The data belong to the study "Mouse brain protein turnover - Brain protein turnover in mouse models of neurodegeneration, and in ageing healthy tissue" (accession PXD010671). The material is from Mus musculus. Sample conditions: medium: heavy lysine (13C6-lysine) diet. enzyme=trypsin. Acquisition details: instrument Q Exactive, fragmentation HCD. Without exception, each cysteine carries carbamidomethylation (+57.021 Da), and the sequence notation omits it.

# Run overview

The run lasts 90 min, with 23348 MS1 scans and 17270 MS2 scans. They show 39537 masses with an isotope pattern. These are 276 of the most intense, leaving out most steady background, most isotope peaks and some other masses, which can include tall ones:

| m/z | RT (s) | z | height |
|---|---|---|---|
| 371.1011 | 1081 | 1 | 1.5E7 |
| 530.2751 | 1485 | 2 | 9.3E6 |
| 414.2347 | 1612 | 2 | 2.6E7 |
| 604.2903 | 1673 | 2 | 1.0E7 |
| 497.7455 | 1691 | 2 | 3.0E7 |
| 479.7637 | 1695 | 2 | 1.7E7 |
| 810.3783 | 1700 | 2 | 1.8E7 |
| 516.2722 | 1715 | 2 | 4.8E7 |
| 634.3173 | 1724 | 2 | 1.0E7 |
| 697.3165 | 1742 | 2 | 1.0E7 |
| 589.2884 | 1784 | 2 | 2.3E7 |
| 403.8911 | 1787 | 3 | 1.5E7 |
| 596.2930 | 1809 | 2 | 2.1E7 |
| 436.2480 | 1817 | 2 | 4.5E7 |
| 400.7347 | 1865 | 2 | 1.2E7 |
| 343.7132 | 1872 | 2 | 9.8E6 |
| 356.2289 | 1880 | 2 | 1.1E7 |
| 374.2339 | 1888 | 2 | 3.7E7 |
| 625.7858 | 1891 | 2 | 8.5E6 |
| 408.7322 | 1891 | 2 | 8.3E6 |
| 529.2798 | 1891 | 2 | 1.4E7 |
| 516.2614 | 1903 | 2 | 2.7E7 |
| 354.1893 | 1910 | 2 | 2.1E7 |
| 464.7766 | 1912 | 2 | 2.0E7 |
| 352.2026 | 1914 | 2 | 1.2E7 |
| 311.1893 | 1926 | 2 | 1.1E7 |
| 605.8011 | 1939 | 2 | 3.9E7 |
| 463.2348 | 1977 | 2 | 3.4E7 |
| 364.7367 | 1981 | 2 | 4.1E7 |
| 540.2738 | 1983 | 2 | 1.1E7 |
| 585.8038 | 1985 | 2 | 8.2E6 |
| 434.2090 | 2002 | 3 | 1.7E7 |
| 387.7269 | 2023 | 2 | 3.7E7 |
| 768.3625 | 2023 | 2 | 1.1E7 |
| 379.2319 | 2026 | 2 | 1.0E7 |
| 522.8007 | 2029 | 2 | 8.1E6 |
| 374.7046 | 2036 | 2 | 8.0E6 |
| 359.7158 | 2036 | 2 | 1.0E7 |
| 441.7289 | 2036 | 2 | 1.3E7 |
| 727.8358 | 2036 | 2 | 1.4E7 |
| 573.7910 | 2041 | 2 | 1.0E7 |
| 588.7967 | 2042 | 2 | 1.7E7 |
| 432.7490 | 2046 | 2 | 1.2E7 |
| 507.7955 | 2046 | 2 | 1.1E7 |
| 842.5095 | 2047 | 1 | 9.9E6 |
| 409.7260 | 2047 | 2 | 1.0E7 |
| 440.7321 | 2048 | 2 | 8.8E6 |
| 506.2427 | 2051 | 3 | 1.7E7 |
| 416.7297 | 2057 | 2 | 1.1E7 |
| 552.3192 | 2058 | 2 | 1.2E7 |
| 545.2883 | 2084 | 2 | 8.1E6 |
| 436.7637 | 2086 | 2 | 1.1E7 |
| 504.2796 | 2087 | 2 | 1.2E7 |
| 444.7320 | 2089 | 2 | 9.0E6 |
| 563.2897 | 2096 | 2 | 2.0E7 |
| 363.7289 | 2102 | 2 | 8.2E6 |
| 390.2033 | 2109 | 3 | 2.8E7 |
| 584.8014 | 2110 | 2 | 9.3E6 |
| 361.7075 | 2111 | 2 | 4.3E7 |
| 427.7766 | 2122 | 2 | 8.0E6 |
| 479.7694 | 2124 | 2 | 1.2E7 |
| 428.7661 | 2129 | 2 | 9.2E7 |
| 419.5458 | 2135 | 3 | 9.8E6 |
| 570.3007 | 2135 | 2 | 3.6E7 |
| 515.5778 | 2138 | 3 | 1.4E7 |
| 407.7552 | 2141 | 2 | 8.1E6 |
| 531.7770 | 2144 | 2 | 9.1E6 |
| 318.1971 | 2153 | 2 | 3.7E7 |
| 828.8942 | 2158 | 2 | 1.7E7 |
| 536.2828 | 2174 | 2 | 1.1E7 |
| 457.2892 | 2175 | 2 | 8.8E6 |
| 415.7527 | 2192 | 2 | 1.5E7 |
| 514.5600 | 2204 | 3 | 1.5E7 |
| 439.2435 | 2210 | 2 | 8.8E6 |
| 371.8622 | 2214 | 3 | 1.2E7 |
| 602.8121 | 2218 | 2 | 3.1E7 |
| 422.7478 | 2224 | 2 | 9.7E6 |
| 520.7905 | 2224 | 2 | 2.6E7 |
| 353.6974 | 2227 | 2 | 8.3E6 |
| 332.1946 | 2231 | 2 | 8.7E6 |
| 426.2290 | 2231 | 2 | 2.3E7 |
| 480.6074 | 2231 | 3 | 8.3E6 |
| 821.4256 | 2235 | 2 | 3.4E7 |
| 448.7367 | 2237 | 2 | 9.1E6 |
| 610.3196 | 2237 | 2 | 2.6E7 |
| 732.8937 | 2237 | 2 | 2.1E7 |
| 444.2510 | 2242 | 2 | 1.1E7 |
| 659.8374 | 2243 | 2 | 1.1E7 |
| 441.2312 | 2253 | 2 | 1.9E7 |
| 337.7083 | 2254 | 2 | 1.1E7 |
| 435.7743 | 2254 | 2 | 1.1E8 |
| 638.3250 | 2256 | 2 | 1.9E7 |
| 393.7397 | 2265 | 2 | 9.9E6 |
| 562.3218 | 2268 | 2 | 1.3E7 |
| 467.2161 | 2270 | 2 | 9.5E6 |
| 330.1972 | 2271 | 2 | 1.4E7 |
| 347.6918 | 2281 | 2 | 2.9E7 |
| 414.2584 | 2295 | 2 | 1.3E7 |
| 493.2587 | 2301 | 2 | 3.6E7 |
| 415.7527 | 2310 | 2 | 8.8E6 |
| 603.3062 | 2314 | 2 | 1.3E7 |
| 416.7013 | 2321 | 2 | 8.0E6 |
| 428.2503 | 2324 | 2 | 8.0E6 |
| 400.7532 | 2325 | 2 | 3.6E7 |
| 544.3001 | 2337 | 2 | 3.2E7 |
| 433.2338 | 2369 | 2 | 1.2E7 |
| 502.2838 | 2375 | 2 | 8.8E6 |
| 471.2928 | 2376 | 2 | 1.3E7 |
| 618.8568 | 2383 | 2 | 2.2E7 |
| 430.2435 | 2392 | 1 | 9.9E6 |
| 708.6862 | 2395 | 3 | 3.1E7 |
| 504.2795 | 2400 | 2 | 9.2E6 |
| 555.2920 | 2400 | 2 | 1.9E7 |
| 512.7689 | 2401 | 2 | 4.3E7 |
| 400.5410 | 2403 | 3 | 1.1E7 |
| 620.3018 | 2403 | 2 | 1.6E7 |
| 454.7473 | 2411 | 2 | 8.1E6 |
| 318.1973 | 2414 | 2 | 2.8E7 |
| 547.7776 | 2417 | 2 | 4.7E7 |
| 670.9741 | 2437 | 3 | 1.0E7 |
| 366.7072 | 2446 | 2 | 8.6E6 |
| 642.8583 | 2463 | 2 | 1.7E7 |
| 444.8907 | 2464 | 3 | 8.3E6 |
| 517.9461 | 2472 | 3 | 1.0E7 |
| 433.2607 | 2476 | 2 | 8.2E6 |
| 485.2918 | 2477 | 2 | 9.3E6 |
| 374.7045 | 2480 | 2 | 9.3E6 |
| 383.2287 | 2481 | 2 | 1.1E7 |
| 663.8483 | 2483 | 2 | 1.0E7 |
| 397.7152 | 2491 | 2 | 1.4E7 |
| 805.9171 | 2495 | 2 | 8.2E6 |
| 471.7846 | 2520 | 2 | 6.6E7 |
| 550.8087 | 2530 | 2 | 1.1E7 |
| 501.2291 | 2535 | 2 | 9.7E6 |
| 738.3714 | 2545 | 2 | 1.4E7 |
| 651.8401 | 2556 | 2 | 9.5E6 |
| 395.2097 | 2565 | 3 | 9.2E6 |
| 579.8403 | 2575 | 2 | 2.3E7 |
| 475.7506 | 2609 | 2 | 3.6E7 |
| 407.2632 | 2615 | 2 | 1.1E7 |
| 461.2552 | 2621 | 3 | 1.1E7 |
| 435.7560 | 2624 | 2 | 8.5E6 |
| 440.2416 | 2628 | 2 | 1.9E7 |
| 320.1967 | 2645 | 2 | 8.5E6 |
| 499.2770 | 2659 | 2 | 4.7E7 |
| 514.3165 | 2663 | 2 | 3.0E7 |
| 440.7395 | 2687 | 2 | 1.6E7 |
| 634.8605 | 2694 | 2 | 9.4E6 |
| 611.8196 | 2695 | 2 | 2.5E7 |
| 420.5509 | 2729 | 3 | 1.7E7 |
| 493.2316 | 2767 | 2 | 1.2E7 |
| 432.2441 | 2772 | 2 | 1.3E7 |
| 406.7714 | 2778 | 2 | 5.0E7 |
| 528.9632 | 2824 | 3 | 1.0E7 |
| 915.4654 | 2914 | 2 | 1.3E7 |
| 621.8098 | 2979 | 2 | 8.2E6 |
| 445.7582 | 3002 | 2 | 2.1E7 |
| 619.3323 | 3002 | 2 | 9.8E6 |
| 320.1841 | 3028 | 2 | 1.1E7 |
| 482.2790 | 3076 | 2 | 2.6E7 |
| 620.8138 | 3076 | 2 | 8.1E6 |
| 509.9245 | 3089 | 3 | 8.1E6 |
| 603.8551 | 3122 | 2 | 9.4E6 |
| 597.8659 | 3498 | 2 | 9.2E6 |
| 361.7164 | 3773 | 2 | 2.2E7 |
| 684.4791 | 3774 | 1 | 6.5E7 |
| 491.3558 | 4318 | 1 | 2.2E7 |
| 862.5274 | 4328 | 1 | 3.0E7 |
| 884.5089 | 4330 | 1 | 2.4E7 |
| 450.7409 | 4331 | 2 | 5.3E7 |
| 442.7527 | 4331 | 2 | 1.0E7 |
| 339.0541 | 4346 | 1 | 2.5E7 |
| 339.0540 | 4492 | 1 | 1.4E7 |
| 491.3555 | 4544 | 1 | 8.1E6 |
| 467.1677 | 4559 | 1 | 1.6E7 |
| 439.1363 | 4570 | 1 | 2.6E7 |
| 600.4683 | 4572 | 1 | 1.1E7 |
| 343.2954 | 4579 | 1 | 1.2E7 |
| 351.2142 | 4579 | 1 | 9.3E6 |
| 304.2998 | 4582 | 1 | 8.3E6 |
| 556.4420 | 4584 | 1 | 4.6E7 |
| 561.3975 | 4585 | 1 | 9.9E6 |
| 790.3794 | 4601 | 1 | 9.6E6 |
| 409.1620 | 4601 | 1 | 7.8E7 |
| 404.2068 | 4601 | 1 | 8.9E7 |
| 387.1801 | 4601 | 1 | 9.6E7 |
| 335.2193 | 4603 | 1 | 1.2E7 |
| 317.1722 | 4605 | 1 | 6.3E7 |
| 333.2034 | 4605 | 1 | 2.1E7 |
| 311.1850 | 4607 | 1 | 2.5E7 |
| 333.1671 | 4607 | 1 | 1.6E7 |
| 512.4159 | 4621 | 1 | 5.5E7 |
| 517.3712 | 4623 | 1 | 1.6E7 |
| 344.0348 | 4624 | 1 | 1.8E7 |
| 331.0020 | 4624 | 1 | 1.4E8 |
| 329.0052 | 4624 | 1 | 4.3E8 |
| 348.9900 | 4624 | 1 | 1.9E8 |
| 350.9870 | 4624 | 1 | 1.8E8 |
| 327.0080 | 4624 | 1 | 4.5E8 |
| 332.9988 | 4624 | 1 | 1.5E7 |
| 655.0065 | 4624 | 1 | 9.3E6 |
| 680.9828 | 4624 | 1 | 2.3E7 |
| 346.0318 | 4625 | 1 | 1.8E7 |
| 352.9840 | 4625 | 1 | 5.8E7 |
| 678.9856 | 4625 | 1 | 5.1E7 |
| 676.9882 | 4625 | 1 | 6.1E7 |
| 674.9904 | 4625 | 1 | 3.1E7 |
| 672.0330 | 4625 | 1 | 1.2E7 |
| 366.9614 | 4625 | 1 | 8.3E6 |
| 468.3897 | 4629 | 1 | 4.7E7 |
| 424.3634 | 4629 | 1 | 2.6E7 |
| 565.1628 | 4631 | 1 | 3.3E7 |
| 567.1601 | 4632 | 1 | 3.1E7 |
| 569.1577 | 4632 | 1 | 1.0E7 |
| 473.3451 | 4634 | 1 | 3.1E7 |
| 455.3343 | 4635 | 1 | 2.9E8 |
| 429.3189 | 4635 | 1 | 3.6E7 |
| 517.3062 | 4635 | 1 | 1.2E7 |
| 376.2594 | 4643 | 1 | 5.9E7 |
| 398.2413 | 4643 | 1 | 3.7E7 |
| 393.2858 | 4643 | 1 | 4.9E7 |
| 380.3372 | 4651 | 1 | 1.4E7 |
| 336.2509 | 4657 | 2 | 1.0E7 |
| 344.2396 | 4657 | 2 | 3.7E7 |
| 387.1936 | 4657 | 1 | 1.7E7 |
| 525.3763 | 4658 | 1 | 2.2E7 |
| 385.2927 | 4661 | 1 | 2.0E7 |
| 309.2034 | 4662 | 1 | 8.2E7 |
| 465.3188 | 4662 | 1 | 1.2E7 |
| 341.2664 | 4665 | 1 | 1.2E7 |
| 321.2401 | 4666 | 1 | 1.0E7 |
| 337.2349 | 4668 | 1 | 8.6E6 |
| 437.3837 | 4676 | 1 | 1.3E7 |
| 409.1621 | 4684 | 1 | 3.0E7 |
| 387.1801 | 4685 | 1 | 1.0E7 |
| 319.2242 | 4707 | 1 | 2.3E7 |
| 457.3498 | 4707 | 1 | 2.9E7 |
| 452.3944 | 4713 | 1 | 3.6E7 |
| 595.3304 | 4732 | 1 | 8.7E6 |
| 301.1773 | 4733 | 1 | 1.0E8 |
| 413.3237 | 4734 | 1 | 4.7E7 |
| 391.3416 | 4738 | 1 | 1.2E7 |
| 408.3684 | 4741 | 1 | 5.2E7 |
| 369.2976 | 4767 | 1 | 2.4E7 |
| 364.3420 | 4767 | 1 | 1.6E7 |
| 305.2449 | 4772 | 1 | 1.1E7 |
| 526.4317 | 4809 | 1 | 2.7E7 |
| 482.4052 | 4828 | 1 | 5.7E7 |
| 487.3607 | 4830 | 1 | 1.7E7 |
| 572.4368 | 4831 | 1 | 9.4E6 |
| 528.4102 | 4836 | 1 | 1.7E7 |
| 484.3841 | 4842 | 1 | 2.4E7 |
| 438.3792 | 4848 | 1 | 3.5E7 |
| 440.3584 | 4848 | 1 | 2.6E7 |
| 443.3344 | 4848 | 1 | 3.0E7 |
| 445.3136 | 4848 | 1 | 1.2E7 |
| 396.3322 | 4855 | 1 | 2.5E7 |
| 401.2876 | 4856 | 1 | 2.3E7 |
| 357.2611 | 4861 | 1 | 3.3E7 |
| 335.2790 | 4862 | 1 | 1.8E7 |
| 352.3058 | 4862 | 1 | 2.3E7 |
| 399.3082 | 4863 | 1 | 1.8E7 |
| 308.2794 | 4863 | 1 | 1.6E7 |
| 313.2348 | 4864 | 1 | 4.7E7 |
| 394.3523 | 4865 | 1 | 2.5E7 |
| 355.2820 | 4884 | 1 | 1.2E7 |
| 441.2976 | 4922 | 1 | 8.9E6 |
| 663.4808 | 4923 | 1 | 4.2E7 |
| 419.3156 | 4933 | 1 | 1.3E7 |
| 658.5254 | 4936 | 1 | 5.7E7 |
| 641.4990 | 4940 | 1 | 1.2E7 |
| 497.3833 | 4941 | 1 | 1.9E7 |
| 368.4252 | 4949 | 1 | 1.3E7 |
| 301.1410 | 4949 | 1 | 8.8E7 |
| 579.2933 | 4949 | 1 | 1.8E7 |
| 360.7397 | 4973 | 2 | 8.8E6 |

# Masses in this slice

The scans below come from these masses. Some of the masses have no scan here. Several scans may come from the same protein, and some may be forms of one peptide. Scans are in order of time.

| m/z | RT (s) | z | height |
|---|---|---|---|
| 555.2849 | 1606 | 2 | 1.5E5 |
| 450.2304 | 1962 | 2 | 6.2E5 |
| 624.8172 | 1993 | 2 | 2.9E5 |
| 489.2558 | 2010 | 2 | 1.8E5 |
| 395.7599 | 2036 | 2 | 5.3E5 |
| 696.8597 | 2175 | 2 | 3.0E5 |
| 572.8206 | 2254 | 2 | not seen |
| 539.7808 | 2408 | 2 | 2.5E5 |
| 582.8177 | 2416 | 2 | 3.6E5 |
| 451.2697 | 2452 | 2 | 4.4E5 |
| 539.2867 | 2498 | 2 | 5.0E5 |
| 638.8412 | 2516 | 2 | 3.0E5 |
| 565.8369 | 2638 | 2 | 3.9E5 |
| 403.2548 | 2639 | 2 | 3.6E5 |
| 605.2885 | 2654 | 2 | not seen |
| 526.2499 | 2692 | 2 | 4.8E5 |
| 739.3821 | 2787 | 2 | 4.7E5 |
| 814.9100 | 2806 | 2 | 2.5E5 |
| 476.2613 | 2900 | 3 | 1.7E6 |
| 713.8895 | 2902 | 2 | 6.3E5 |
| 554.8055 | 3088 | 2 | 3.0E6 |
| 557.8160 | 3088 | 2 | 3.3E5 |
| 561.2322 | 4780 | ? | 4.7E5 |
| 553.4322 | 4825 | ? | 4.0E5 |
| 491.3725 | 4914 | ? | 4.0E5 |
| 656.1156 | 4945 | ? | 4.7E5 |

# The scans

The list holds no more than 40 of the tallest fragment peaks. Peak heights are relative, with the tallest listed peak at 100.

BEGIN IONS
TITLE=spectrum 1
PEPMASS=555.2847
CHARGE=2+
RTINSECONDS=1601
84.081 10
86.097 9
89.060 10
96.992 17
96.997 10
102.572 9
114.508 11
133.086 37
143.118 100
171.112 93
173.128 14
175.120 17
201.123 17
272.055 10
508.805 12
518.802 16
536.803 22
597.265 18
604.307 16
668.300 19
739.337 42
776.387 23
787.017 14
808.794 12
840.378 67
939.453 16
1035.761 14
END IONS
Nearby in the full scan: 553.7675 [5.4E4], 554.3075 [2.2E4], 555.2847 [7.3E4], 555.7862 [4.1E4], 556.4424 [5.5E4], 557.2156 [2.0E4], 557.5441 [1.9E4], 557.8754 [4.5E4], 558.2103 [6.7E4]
Peptide candidates: {"AVVTAATM(+15.99)SSR": "99%"}
Peak identities: {"175.120": "y1", "597.265": "y5", "668.300": "y6", "739.337": "y7", "840.378": "y8", "939.453": "y9", "171.112": "b2", "604.307": "y6-CH4SO", "776.387": "y8-CH4SO", "143.118": "a2", "173.128": "internal-VT-CO", "201.123": "internal-VT"}

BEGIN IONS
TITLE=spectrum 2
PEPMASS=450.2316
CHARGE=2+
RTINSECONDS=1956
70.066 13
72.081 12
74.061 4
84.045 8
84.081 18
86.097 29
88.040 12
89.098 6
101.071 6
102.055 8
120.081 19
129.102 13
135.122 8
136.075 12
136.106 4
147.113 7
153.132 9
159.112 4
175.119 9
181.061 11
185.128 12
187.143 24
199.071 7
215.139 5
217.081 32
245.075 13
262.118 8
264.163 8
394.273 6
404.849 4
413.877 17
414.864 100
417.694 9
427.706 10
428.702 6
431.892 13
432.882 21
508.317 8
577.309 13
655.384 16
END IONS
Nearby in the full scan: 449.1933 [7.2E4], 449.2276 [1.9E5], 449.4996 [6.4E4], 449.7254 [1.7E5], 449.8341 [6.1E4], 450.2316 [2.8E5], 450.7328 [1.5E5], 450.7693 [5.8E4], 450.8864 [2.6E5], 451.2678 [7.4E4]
Peptide candidates: {"DEFNLQK(+6.02)": "80%"}
Peak identities: {"153.132": "y1", "394.273": "y3", "508.317": "y4", "655.384": "y5", "245.075": "b2", "135.122": "y1-H2O", "136.106": "y1-NH3", "264.163": "y2-NH3", "88.040": "a1", "217.081": "a2", "84.045": "immonium E-H2O", "86.097": "immonium L/I", "101.071": "immonium Q", "102.055": "immonium E", "120.081": "immonium F"}

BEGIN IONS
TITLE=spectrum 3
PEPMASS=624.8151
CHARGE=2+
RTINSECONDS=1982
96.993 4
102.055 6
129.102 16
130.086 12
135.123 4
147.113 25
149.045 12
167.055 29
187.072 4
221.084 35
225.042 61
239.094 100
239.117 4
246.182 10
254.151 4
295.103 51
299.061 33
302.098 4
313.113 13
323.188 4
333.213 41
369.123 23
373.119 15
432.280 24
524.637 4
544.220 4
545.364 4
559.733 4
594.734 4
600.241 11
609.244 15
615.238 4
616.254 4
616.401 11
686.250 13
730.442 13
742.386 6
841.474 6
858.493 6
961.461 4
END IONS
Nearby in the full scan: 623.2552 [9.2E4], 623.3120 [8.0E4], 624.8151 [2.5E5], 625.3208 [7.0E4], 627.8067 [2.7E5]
Peptide candidates: {"ENM(+15.99)QNAIVSVK": "99%"}
Peak identities: {"147.113": "y1", "246.182": "y2", "333.213": "y3", "432.280": "y4", "545.364": "y5", "616.401": "y6", "730.442": "y7", "858.493": "y8", "129.102": "y1-H2O", "130.086": "y1-NH3", "841.474": "y8-NH3", "373.119": "b3-H2O", "686.250": "b6-H2O", "102.055": "a1"}

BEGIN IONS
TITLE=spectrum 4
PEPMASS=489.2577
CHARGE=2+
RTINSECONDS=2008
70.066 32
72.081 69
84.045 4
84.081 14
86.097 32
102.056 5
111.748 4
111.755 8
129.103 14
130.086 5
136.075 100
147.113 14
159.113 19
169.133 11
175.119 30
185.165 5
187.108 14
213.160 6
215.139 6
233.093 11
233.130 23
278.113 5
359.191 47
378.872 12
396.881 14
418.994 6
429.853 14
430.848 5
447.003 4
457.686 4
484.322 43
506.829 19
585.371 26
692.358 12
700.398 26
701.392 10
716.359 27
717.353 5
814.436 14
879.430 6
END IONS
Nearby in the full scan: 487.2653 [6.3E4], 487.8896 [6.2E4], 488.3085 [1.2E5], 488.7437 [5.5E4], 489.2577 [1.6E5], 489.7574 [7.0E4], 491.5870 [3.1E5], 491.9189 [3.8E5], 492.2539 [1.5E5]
Peptide candidates: {"YNDTPIVR": "99%"}
Peak identities: {"175.119": "y1", "484.322": "y4", "585.371": "y5", "700.398": "y6", "814.436": "y7", "278.113": "b2", "185.165": "internal-IV-CO", "213.160": "internal-IV", "70.066": "immonium P", "72.081": "immonium V", "86.097": "immonium L/I", "136.075": "immonium Y"}

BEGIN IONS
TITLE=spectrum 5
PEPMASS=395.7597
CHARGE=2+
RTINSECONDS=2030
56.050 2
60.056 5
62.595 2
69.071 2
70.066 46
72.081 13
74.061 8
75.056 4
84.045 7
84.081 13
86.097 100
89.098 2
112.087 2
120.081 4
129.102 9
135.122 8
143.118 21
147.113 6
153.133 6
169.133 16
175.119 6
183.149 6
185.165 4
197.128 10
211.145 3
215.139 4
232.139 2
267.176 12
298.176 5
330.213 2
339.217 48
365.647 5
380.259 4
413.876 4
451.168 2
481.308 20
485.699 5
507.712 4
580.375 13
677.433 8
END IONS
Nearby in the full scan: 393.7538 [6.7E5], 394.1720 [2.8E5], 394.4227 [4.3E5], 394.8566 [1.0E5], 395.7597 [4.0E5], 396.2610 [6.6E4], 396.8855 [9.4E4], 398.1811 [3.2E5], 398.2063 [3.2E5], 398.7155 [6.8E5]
Peptide candidates: {"LPVTINK(+6.02)": "99%"}
Peak identities: {"153.133": "y1", "267.176": "y2", "380.259": "y3", "481.308": "y4", "580.375": "y5", "677.433": "y6", "339.217": "y6 2+", "211.145": "b2", "135.122": "y1-H2O", "330.213": "y6-H2O 2+", "183.149": "a2", "169.133": "internal-PV-CO", "197.128": "internal-PV", "215.139": "internal-TI", "298.176": "internal-PVT", "70.066": "immonium P", "72.081": "immonium V", "74.061": "immonium T", "86.097": "immonium L/I"}

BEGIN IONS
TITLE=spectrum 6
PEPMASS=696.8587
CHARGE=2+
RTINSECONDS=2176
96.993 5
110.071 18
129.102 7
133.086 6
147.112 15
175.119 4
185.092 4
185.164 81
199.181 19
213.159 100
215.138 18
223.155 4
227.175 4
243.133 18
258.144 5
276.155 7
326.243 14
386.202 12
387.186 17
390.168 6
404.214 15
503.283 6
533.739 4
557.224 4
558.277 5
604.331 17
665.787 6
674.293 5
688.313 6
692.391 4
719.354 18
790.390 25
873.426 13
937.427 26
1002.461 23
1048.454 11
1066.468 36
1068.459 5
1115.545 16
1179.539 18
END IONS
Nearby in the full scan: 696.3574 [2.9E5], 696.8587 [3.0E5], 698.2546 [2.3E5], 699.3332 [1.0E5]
Peptide candidates: {"VLIEM(+15.99)ADTVQEK via the M+1 peak": "99%"}
Peak identities: {"147.112": "y1", "276.155": "y2", "404.214": "y3", "503.283": "y4", "604.331": "y5", "719.354": "y6", "790.390": "y7", "937.427": "y8", "1066.468": "y9", "533.739": "y9 2+", "213.159": "b2", "326.243": "b3", "129.102": "y1-H2O", "258.144": "y2-H2O", "386.202": "y3-H2O", "387.186": "y3-NH3", "873.426": "y8-CH4SO", "1048.454": "y9-H2O", "185.164": "a2", "199.181": "internal-LI-CO", "215.138": "internal-IE-CO", "227.175": "internal-LI", "243.133": "internal-IE", "390.168": "internal-IEM(+15.99)"}

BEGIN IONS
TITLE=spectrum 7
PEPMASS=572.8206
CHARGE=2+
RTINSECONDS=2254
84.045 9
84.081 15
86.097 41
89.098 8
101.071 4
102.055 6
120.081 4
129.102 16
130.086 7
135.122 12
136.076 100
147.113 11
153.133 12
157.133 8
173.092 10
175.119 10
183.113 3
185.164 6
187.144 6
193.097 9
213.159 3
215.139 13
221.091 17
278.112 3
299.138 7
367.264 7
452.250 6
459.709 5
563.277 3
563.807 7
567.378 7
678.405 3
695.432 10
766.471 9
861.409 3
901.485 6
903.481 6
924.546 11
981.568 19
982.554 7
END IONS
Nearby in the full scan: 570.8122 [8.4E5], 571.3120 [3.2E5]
Peptide candidates: {"YGGTAQSLTLK(+6.02)": "99%"}
Peak identities: {"153.133": "y1", "367.264": "y3", "567.378": "y5", "695.432": "y6", "766.471": "y7", "924.546": "y9", "981.568": "y10", "221.091": "b2", "278.112": "b3", "135.122": "y1-H2O", "678.405": "y6-NH3", "861.409": "b9-H2O", "193.097": "a2", "563.807": "precursor-H2O 2+", "173.092": "internal-TA", "187.144": "internal-LT-CO", "215.139": "internal-LT", "84.045": "immonium Q-NH3", "86.097": "immonium L/I", "101.071": "immonium Q", "136.076": "immonium Y"}

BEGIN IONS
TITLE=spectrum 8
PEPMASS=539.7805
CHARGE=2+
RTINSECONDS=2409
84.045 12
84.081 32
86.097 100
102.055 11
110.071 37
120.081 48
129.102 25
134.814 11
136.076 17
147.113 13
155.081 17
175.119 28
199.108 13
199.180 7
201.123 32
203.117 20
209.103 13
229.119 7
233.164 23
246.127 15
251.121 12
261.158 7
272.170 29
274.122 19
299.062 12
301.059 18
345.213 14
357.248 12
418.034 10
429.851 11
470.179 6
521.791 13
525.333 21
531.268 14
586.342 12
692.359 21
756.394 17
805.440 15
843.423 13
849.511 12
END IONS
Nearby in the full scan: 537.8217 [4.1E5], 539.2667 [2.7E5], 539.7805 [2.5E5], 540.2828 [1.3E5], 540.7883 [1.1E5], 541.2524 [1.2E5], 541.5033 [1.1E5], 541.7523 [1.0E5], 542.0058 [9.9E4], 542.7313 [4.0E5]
Peptide candidates: {"ICLPYSPTK": "98%"}
Peak identities: {"147.113": "y1", "345.213": "y3", "692.359": "y6", "805.440": "y7", "274.122": "b2", "129.102": "y1-H2O", "246.127": "a2", "531.268": "precursor-NH3 2+", "84.081": "immonium K-NH3", "86.097": "immonium L/I", "136.076": "immonium Y"}

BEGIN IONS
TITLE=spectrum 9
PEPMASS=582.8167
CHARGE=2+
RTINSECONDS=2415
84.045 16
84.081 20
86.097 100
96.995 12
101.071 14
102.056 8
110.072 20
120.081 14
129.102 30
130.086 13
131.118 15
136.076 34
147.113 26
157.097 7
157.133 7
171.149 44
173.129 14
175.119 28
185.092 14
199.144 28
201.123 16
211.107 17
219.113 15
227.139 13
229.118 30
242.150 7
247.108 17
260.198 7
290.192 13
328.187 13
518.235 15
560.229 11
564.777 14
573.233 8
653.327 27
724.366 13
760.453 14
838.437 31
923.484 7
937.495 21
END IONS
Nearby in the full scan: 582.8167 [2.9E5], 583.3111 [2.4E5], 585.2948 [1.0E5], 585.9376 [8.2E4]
Peptide candidates: {"(+26.02)-YGGTAQSLTLK": "35%"}
Peak identities: {"147.113": "y1", "260.198": "y2", "760.453": "y7", "247.108": "b2", "129.102": "y1-H2O", "130.086": "y1-NH3", "219.113": "a2", "84.045": "immonium Q-NH3", "84.081": "immonium K-NH3", "86.097": "immonium L/I", "101.071": "immonium Q", "136.076": "immonium Y"}

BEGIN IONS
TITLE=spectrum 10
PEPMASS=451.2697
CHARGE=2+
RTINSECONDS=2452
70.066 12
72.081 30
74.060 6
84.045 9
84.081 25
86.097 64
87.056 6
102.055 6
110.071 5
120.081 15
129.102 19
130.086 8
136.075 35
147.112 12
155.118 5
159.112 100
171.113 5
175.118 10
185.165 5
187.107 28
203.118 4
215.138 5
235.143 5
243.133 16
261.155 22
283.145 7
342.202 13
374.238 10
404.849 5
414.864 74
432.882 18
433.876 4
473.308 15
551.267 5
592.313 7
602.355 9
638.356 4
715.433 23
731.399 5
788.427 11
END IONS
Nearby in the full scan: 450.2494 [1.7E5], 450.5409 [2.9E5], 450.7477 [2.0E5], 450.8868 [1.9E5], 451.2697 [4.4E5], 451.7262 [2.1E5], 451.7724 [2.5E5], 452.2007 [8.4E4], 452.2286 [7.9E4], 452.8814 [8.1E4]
Peptide candidates: {"SVLEVINK": "95%"}
Peak identities: {"147.112": "y1", "261.155": "y2", "374.238": "y3", "473.308": "y4", "602.355": "y5", "715.433": "y6", "187.107": "b2", "129.102": "y1-H2O", "130.086": "y1-NH3", "159.112": "a2", "215.138": "internal-LE-CO", "243.133": "internal-LE", "342.202": "internal-VLE", "72.081": "immonium V", "84.045": "immonium E-H2O", "84.081": "immonium K-NH3", "86.097": "immonium L/I", "87.056": "immonium N", "102.055": "immonium E"}

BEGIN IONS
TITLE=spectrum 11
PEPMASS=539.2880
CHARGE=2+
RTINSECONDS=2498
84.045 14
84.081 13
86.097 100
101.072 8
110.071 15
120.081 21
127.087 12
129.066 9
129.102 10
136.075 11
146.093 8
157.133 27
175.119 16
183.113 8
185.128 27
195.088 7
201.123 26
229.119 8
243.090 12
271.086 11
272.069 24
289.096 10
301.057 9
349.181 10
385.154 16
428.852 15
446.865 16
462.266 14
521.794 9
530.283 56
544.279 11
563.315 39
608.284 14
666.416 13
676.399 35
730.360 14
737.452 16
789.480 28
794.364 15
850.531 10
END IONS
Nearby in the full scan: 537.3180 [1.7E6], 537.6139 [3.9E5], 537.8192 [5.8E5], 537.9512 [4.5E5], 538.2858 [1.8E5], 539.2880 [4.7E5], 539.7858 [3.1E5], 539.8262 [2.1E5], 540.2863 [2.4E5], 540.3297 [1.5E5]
Peptide candidates: {"QCLLTLSSR": "99%"}
Peak identities: {"175.119": "y1", "349.181": "y3", "462.266": "y4", "563.315": "y5", "676.399": "y6", "789.480": "y7", "289.096": "b2", "271.086": "b2-H2O", "272.069": "b2-NH3", "385.154": "b3-NH3", "101.072": "a1", "530.283": "precursor-H2O 2+", "183.113": "internal-LS-H2O", "201.123": "internal-LS", "84.045": "immonium Q-NH3", "86.097": "immonium L/I"}

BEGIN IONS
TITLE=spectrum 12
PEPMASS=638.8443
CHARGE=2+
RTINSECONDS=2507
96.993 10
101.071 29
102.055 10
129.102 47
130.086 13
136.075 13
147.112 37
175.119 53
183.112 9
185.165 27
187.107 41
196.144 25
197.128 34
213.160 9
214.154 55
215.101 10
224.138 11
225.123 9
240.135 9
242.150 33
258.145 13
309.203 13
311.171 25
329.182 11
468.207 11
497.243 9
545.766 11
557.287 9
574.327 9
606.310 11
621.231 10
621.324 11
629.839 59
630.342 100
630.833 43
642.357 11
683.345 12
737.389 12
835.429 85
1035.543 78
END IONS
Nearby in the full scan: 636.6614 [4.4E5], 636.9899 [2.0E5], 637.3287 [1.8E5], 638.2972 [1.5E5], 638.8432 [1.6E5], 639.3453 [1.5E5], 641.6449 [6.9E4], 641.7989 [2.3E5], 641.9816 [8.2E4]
Peptide candidates: {"QLSLPLQEAQK + a sodium ion in place of a proton (+21.982 Da) (site open)": "90%"}
Peak identities: {"147.112": "y1", "835.429": "y7", "1035.543": "y9", "242.150": "b2", "329.182": "b3", "129.102": "y1-H2O", "130.086": "y1-NH3", "258.145": "y2-NH3", "224.138": "b2-H2O", "225.123": "b2-NH3", "311.171": "b3-H2O", "101.071": "a1", "214.154": "a2", "629.839": "precursor-H2O 2+"}

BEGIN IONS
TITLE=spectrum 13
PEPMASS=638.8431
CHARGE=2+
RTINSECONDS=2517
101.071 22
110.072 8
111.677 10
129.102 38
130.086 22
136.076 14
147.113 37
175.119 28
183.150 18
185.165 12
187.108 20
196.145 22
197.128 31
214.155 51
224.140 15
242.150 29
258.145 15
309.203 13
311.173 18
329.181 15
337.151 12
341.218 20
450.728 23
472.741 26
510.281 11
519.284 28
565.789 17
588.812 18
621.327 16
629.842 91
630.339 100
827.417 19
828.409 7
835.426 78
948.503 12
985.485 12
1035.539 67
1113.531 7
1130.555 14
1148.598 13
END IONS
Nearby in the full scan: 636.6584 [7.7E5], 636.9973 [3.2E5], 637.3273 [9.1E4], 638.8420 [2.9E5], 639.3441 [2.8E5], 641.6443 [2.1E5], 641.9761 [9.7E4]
Peptide candidates: {"QLSLPLQEAQK, carrying a sodium ion in place of a proton (+21.982 Da) at an undetermined site": "40%"}
Peak identities: {"147.113": "y1", "835.426": "y7", "948.503": "y8", "1035.539": "y9", "242.150": "b2", "329.181": "b3", "129.102": "y1-H2O", "130.086": "y1-NH3", "258.145": "y2-NH3", "224.140": "b2-H2O", "311.173": "b3-H2O", "985.485": "b9-NH3", "101.071": "a1", "214.155": "a2", "629.842": "precursor-H2O 2+", "630.339": "precursor-NH3 2+"}

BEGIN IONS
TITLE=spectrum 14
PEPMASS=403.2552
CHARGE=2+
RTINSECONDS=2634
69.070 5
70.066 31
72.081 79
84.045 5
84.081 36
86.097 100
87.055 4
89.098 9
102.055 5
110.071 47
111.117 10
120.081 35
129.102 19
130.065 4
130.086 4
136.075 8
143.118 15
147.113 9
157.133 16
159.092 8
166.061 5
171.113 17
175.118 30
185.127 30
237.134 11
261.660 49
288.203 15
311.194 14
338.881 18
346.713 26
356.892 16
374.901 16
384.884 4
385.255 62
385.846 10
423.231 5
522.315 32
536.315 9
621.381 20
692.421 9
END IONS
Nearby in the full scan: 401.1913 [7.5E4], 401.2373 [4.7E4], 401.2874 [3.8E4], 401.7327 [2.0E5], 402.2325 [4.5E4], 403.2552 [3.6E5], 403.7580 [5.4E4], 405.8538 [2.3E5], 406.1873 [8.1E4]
Peptide candidates: {"IAVHPLR": "99%"}
Peak identities: {"175.118": "y1", "288.203": "y2", "385.255": "y3", "522.315": "y4", "261.660": "y4 2+", "621.381": "y5", "311.194": "y5 2+", "692.421": "y6", "346.713": "y6 2+", "185.127": "b2", "157.133": "a2", "143.118": "internal-AV-CO", "171.113": "internal-AV", "237.134": "internal-VH", "70.066": "immonium P", "72.081": "immonium V", "86.097": "immonium L/I", "110.071": "immonium H"}

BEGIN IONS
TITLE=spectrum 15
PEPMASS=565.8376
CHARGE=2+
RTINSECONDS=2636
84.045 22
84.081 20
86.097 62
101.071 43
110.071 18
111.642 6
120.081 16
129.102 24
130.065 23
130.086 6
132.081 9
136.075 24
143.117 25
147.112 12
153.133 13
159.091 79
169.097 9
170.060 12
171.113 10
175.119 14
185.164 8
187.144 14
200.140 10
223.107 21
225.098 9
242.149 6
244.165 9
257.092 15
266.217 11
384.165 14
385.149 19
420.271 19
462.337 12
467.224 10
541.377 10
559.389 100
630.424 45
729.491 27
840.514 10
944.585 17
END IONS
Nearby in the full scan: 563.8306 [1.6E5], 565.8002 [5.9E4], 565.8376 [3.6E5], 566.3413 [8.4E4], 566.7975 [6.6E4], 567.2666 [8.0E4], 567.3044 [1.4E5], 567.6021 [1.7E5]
Peptide candidates: {"WSQVAPPVLK(+6.02)": "99%"}
Peak identities: {"153.133": "y1", "266.217": "y2", "462.337": "y4", "559.389": "y5", "630.424": "y6", "729.491": "y7", "944.585": "y9", "384.165": "b3-H2O", "385.149": "b3-NH3", "143.117": "internal-VA-CO", "169.097": "internal-AP", "171.113": "internal-VA", "84.045": "immonium Q-NH3", "86.097": "immonium L/I", "101.071": "immonium Q", "159.091": "immonium W"}

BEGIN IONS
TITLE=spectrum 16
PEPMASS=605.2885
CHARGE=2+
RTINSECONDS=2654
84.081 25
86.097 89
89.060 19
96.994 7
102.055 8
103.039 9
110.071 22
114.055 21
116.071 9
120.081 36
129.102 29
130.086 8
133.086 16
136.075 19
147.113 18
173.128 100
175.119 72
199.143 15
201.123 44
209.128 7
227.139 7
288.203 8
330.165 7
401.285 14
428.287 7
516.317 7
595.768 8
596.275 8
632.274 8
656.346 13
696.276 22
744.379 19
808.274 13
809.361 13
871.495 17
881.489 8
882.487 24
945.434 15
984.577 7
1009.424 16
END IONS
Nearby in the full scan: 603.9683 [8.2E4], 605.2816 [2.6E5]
Peptide candidates: {"SIEALM(+15.99)EMNR": "65%", "SIEALMEM(+15.99)NR": "35%"}
Peak identities under the best match: {"175.119": "y1", "696.276": "y5", "809.361": "y6", "201.123": "b2", "330.165": "b3", "173.128": "a2", "596.275": "precursor-H2O 2+", "86.097": "immonium L/I", "102.055": "immonium E"}

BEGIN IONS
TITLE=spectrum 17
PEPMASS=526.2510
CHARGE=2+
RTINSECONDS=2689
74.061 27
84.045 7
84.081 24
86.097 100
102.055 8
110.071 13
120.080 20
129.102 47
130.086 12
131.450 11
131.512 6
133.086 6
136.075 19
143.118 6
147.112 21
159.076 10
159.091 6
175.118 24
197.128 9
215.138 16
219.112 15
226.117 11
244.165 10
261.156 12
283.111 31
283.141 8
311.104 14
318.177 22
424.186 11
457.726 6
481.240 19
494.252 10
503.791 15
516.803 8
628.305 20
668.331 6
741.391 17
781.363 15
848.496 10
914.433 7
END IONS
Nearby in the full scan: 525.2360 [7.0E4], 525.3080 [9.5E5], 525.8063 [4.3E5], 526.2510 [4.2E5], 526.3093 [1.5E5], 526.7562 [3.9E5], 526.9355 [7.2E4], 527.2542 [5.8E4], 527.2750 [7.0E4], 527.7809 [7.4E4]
Peptide candidates: {"M(+15.99)YLFYGNK": "99%"}
Peak identities: {"147.112": "y1", "261.156": "y2", "318.177": "y3", "481.240": "y4", "628.305": "y5", "741.391": "y6", "311.104": "b2", "424.186": "b3", "129.102": "y1-H2O", "130.086": "y1-NH3", "283.111": "a2", "494.252": "precursor-CH4SO 2+", "84.081": "immonium K-NH3", "86.097": "immonium L/I", "120.080": "immonium F", "136.075": "immonium Y"}

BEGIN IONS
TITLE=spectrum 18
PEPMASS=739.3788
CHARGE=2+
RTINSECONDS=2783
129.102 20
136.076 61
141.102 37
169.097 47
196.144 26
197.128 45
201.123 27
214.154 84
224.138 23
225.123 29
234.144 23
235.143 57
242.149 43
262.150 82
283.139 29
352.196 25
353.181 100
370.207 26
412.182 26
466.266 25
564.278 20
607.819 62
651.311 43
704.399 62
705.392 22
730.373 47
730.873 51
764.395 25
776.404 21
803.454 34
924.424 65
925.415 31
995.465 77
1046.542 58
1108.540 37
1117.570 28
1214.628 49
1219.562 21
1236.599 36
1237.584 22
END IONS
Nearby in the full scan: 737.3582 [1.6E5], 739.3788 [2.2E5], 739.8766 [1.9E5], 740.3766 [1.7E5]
Peptide candidates: {"QIQLACLSCGLSK": "99%"}
Peak identities: {"234.144": "y2", "564.278": "y5", "651.311": "y6", "764.395": "y7", "924.424": "y8", "995.465": "y9", "1108.540": "y10", "1236.599": "y11", "242.149": "b2", "370.207": "b3", "129.102": "y1-H2O", "224.138": "b2-H2O", "225.123": "b2-NH3", "352.196": "b3-H2O", "353.181": "b3-NH3", "466.266": "b4-NH3", "214.154": "a2", "730.373": "precursor-H2O 2+", "201.123": "internal-LS", "730.873": "precursor-H2O 2+ iso1"}

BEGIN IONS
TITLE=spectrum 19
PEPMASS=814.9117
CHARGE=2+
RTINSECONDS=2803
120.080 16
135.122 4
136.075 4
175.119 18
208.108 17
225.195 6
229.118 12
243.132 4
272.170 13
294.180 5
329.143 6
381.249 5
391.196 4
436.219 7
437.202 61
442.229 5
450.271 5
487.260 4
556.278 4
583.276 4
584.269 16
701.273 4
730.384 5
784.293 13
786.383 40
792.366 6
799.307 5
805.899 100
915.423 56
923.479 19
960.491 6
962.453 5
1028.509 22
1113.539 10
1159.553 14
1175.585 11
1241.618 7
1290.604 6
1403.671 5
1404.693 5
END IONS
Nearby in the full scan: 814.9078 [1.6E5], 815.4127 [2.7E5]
Peptide candidates: {"QPLDFIEGNQNTPR": "99%"}
Peak identities: {"175.119": "y1", "272.170": "y2", "487.260": "y4", "786.383": "y7", "915.423": "y8", "1028.509": "y9", "1175.585": "y10", "1290.604": "y11", "208.108": "b2-H2O", "436.219": "b4-H2O", "437.202": "b4-NH3", "584.269": "b5-NH3", "805.899": "precursor-H2O 2+", "229.118": "internal-LD", "243.132": "internal-IE", "120.080": "immonium F"}

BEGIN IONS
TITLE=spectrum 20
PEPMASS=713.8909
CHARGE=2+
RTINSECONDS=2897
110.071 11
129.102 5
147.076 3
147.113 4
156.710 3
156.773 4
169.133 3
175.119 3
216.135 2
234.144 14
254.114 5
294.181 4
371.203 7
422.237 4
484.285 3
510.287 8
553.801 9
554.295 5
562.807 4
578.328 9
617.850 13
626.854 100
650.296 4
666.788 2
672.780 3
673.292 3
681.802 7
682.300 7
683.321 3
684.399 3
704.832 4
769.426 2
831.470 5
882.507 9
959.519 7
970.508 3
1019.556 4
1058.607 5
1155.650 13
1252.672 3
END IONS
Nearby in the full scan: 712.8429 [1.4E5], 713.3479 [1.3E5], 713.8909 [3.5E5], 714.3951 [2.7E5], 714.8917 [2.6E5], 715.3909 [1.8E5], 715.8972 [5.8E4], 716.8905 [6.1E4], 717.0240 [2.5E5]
Peptide candidates: {"SSPPVQFSLLHSK": "99%"}
Peak identities: {"147.113": "y1", "234.144": "y2", "371.203": "y3", "484.285": "y4", "684.399": "y6", "831.470": "y7", "959.519": "y8", "1058.607": "y9", "1155.650": "y10", "578.328": "y10 2+", "626.854": "y11 2+", "129.102": "y1-H2O", "216.135": "y2-H2O", "617.850": "y11-H2O 2+", "254.114": "b3-H2O", "147.076": "a2", "294.181": "internal-PPV", "422.237": "internal-PPVQ", "110.071": "immonium H"}

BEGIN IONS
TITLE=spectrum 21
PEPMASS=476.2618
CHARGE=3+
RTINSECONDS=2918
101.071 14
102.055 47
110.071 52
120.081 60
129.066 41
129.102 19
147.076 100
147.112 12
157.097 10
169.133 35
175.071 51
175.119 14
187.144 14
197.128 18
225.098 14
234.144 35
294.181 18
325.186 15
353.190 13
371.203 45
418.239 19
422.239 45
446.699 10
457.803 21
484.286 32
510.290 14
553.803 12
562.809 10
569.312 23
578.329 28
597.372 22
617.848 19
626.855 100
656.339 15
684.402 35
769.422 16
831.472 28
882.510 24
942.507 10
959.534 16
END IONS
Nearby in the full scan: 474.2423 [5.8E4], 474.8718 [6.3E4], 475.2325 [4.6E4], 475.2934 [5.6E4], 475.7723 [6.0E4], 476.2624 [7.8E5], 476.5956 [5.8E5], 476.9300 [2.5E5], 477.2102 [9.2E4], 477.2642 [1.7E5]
Same neutral mass as scan 20, in a different charge state and at about the same time. Shared peaks include scan 20's y2, y3, y4, y6, y7, y8, y10 2+ and y11 2+.
Peptide candidates: {"SSPPVQFSLLHSK": "99%"}
Peak identities: {"147.112": "y1", "234.144": "y2", "371.203": "y3", "484.286": "y4", "597.372": "y5", "684.402": "y6", "831.472": "y7", "959.534": "y8", "578.329": "y10 2+", "626.855": "y11 2+", "418.239": "y11 3+", "175.071": "b2", "129.102": "y1-H2O", "353.190": "y3-H2O", "942.507": "y8-NH3", "617.848": "y11-H2O 2+", "147.076": "a2", "169.133": "internal-PV-CO", "197.128": "internal-PV", "225.098": "internal-HS", "294.181": "internal-PPV", "325.186": "internal-PVQ", "422.239": "internal-PPVQ", "569.312": "internal-PPVQF", "656.339": "internal-PPVQFS", "101.071": "immonium Q", "110.071": "immonium H", "120.081": "immonium F"}

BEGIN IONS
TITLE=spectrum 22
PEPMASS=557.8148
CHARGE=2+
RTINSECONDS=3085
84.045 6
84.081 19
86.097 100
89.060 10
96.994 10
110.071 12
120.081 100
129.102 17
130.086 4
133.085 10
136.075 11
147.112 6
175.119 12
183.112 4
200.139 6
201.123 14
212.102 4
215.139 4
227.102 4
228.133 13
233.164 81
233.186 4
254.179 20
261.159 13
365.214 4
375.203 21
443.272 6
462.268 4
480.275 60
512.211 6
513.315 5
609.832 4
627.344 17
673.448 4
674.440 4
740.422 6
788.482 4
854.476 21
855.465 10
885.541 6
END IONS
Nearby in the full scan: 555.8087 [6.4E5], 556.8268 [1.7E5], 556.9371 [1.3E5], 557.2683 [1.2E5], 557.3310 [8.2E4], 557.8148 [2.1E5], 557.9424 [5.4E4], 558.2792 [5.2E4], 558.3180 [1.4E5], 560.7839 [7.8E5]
Peptide candidates: {"FINLFPETK(+6.02)": "99%"}
Peak identities: {"254.179": "y2", "480.275": "y4", "627.344": "y5", "740.422": "y6", "854.476": "y7", "261.159": "b2", "375.203": "b3", "365.214": "y3-H2O", "462.268": "y4-H2O", "233.164": "a2", "200.139": "internal-IN-CO", "227.102": "internal-PE", "228.133": "internal-IN", "84.045": "immonium E-H2O", "86.097": "immonium L/I", "120.081": "immonium F"}

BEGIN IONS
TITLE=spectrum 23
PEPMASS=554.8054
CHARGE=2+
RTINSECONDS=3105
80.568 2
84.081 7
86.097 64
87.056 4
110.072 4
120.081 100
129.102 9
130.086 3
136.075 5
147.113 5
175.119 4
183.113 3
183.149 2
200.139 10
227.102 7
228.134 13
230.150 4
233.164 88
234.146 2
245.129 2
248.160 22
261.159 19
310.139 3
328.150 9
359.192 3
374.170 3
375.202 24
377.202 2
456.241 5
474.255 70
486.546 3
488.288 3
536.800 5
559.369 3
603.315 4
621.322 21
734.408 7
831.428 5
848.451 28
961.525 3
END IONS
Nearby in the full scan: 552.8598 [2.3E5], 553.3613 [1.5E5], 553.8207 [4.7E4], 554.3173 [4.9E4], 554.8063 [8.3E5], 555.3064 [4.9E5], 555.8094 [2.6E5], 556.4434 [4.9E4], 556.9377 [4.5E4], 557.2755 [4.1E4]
Compared with scan 22, this peptide measures about 6.02 Da lighter. The peaks in common include scan 22's b2 and b3. Moved by the same mass: that scan's y2 to 248.160, y4 to 474.255, y5 to 621.322, y6 to 734.408, y7 to 848.451.
Peptide candidates: {"FINLFPETK": "99%"}
Peak identities: {"147.113": "y1", "248.160": "y2", "377.202": "y3", "474.255": "y4", "621.322": "y5", "734.408": "y6", "848.451": "y7", "961.525": "y8", "261.159": "b2", "375.202": "b3", "488.288": "b4", "129.102": "y1-H2O", "130.086": "y1-NH3", "230.150": "y2-H2O", "359.192": "y3-H2O", "456.241": "y4-H2O", "603.315": "y5-H2O", "831.428": "y7-NH3", "233.164": "a2", "200.139": "internal-IN-CO", "227.102": "internal-PE", "228.134": "internal-IN", "245.129": "internal-FP", "310.139": "internal-PET-H2O", "328.150": "internal-PET", "374.170": "internal-FPE", "84.081": "immonium K-NH3", "86.097": "immonium L/I", "87.056": "immonium N", "120.081": "immonium F"}

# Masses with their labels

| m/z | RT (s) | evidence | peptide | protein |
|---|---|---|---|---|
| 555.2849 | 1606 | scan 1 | AVVTAATM(+15.99)SSR | Grm7 |
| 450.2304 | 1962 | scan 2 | DEFNLQK(+6.02) (uncertain) | Emc1, if the peptide is right |
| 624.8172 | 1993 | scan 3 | ENM(+15.99)QNAIVSVK | Plcl1 |
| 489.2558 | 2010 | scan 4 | YNDTPIVR | Grm7 (or a close relative) |
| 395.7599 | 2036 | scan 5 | LPVTINK(+6.02) | Ap2a1 |
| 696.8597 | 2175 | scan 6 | VLIEM(+15.99)ADTVQEK via the M+1 peak | Plcl1 |
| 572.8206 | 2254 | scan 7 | YGGTAQSLTLK(+6.02) | Ap2a1 |
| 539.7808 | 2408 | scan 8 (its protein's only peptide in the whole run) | ICLPYSPTK | Garnl3 (rests on one peptide) |
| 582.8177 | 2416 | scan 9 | (+26.02)-YGGTAQSLTLK (only a guess) | Ap2a1, if the peptide is right |
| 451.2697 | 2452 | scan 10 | SVLEVINK | Plcl1 |
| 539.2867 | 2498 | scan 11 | QCLLTLSSR | Plcl1 |
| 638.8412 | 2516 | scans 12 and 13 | QLSLPLQEAQK and a sodium ion in place of a proton (+21.982 Da), position not fixed by the fragments | Ap2a1 |
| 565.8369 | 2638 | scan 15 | WSQVAPPVLK(+6.02) | Emc1 |
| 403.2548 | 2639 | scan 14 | IAVHPLR | Plcl1 |
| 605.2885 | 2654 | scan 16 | SIEALM(+15.99)EMNR (site uncertain) | Dlg3 |
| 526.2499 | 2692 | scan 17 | M(+15.99)YLFYGNK | Ap2a1 |
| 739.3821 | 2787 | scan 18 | QIQLACLSCGLSK | Plcl1 |
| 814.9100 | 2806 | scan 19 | QPLDFIEGNQNTPR | Plcl1 |
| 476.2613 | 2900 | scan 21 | SSPPVQFSLLHSK | Ap2a1 |
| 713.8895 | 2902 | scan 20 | SSPPVQFSLLHSK | Ap2a1 |
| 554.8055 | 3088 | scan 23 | FINLFPETK | Ap2a1 |
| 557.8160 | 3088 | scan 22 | FINLFPETK(+6.02) | Ap2a1 |
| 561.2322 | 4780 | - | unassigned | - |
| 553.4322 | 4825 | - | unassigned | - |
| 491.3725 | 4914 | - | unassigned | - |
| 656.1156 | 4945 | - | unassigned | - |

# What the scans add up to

- Scans 1 and 4: 2 peptides of Metabotropic glutamate receptor 7 (Grm7, Q68ED2). These scans cover residues 615-622 and 865-875 of its 915 residues. 1 of the peptides could also come from a close relative.
- Scans 3, 6, 10, 11, 14, 18 and 19: 7 peptides of Inactive phospholipase C-like protein 1 (Plcl1, Q3USB7). These scans cover residues 228-241, 471-478, 890-896, 903-913, 926-934, 981-992 and 1055-1067 of its 1096 residues.
- Scans 5, 7, 12, 17, 20, 21, 22 and 23: 6 peptides of AP-2 complex subunit alpha-1 (Ap2a1, P17426). These scans cover residues 517-529, 548-556, 776-783, 846-863 and 881-891 of its 977 residues. Scans 9 and 13 may belong here too.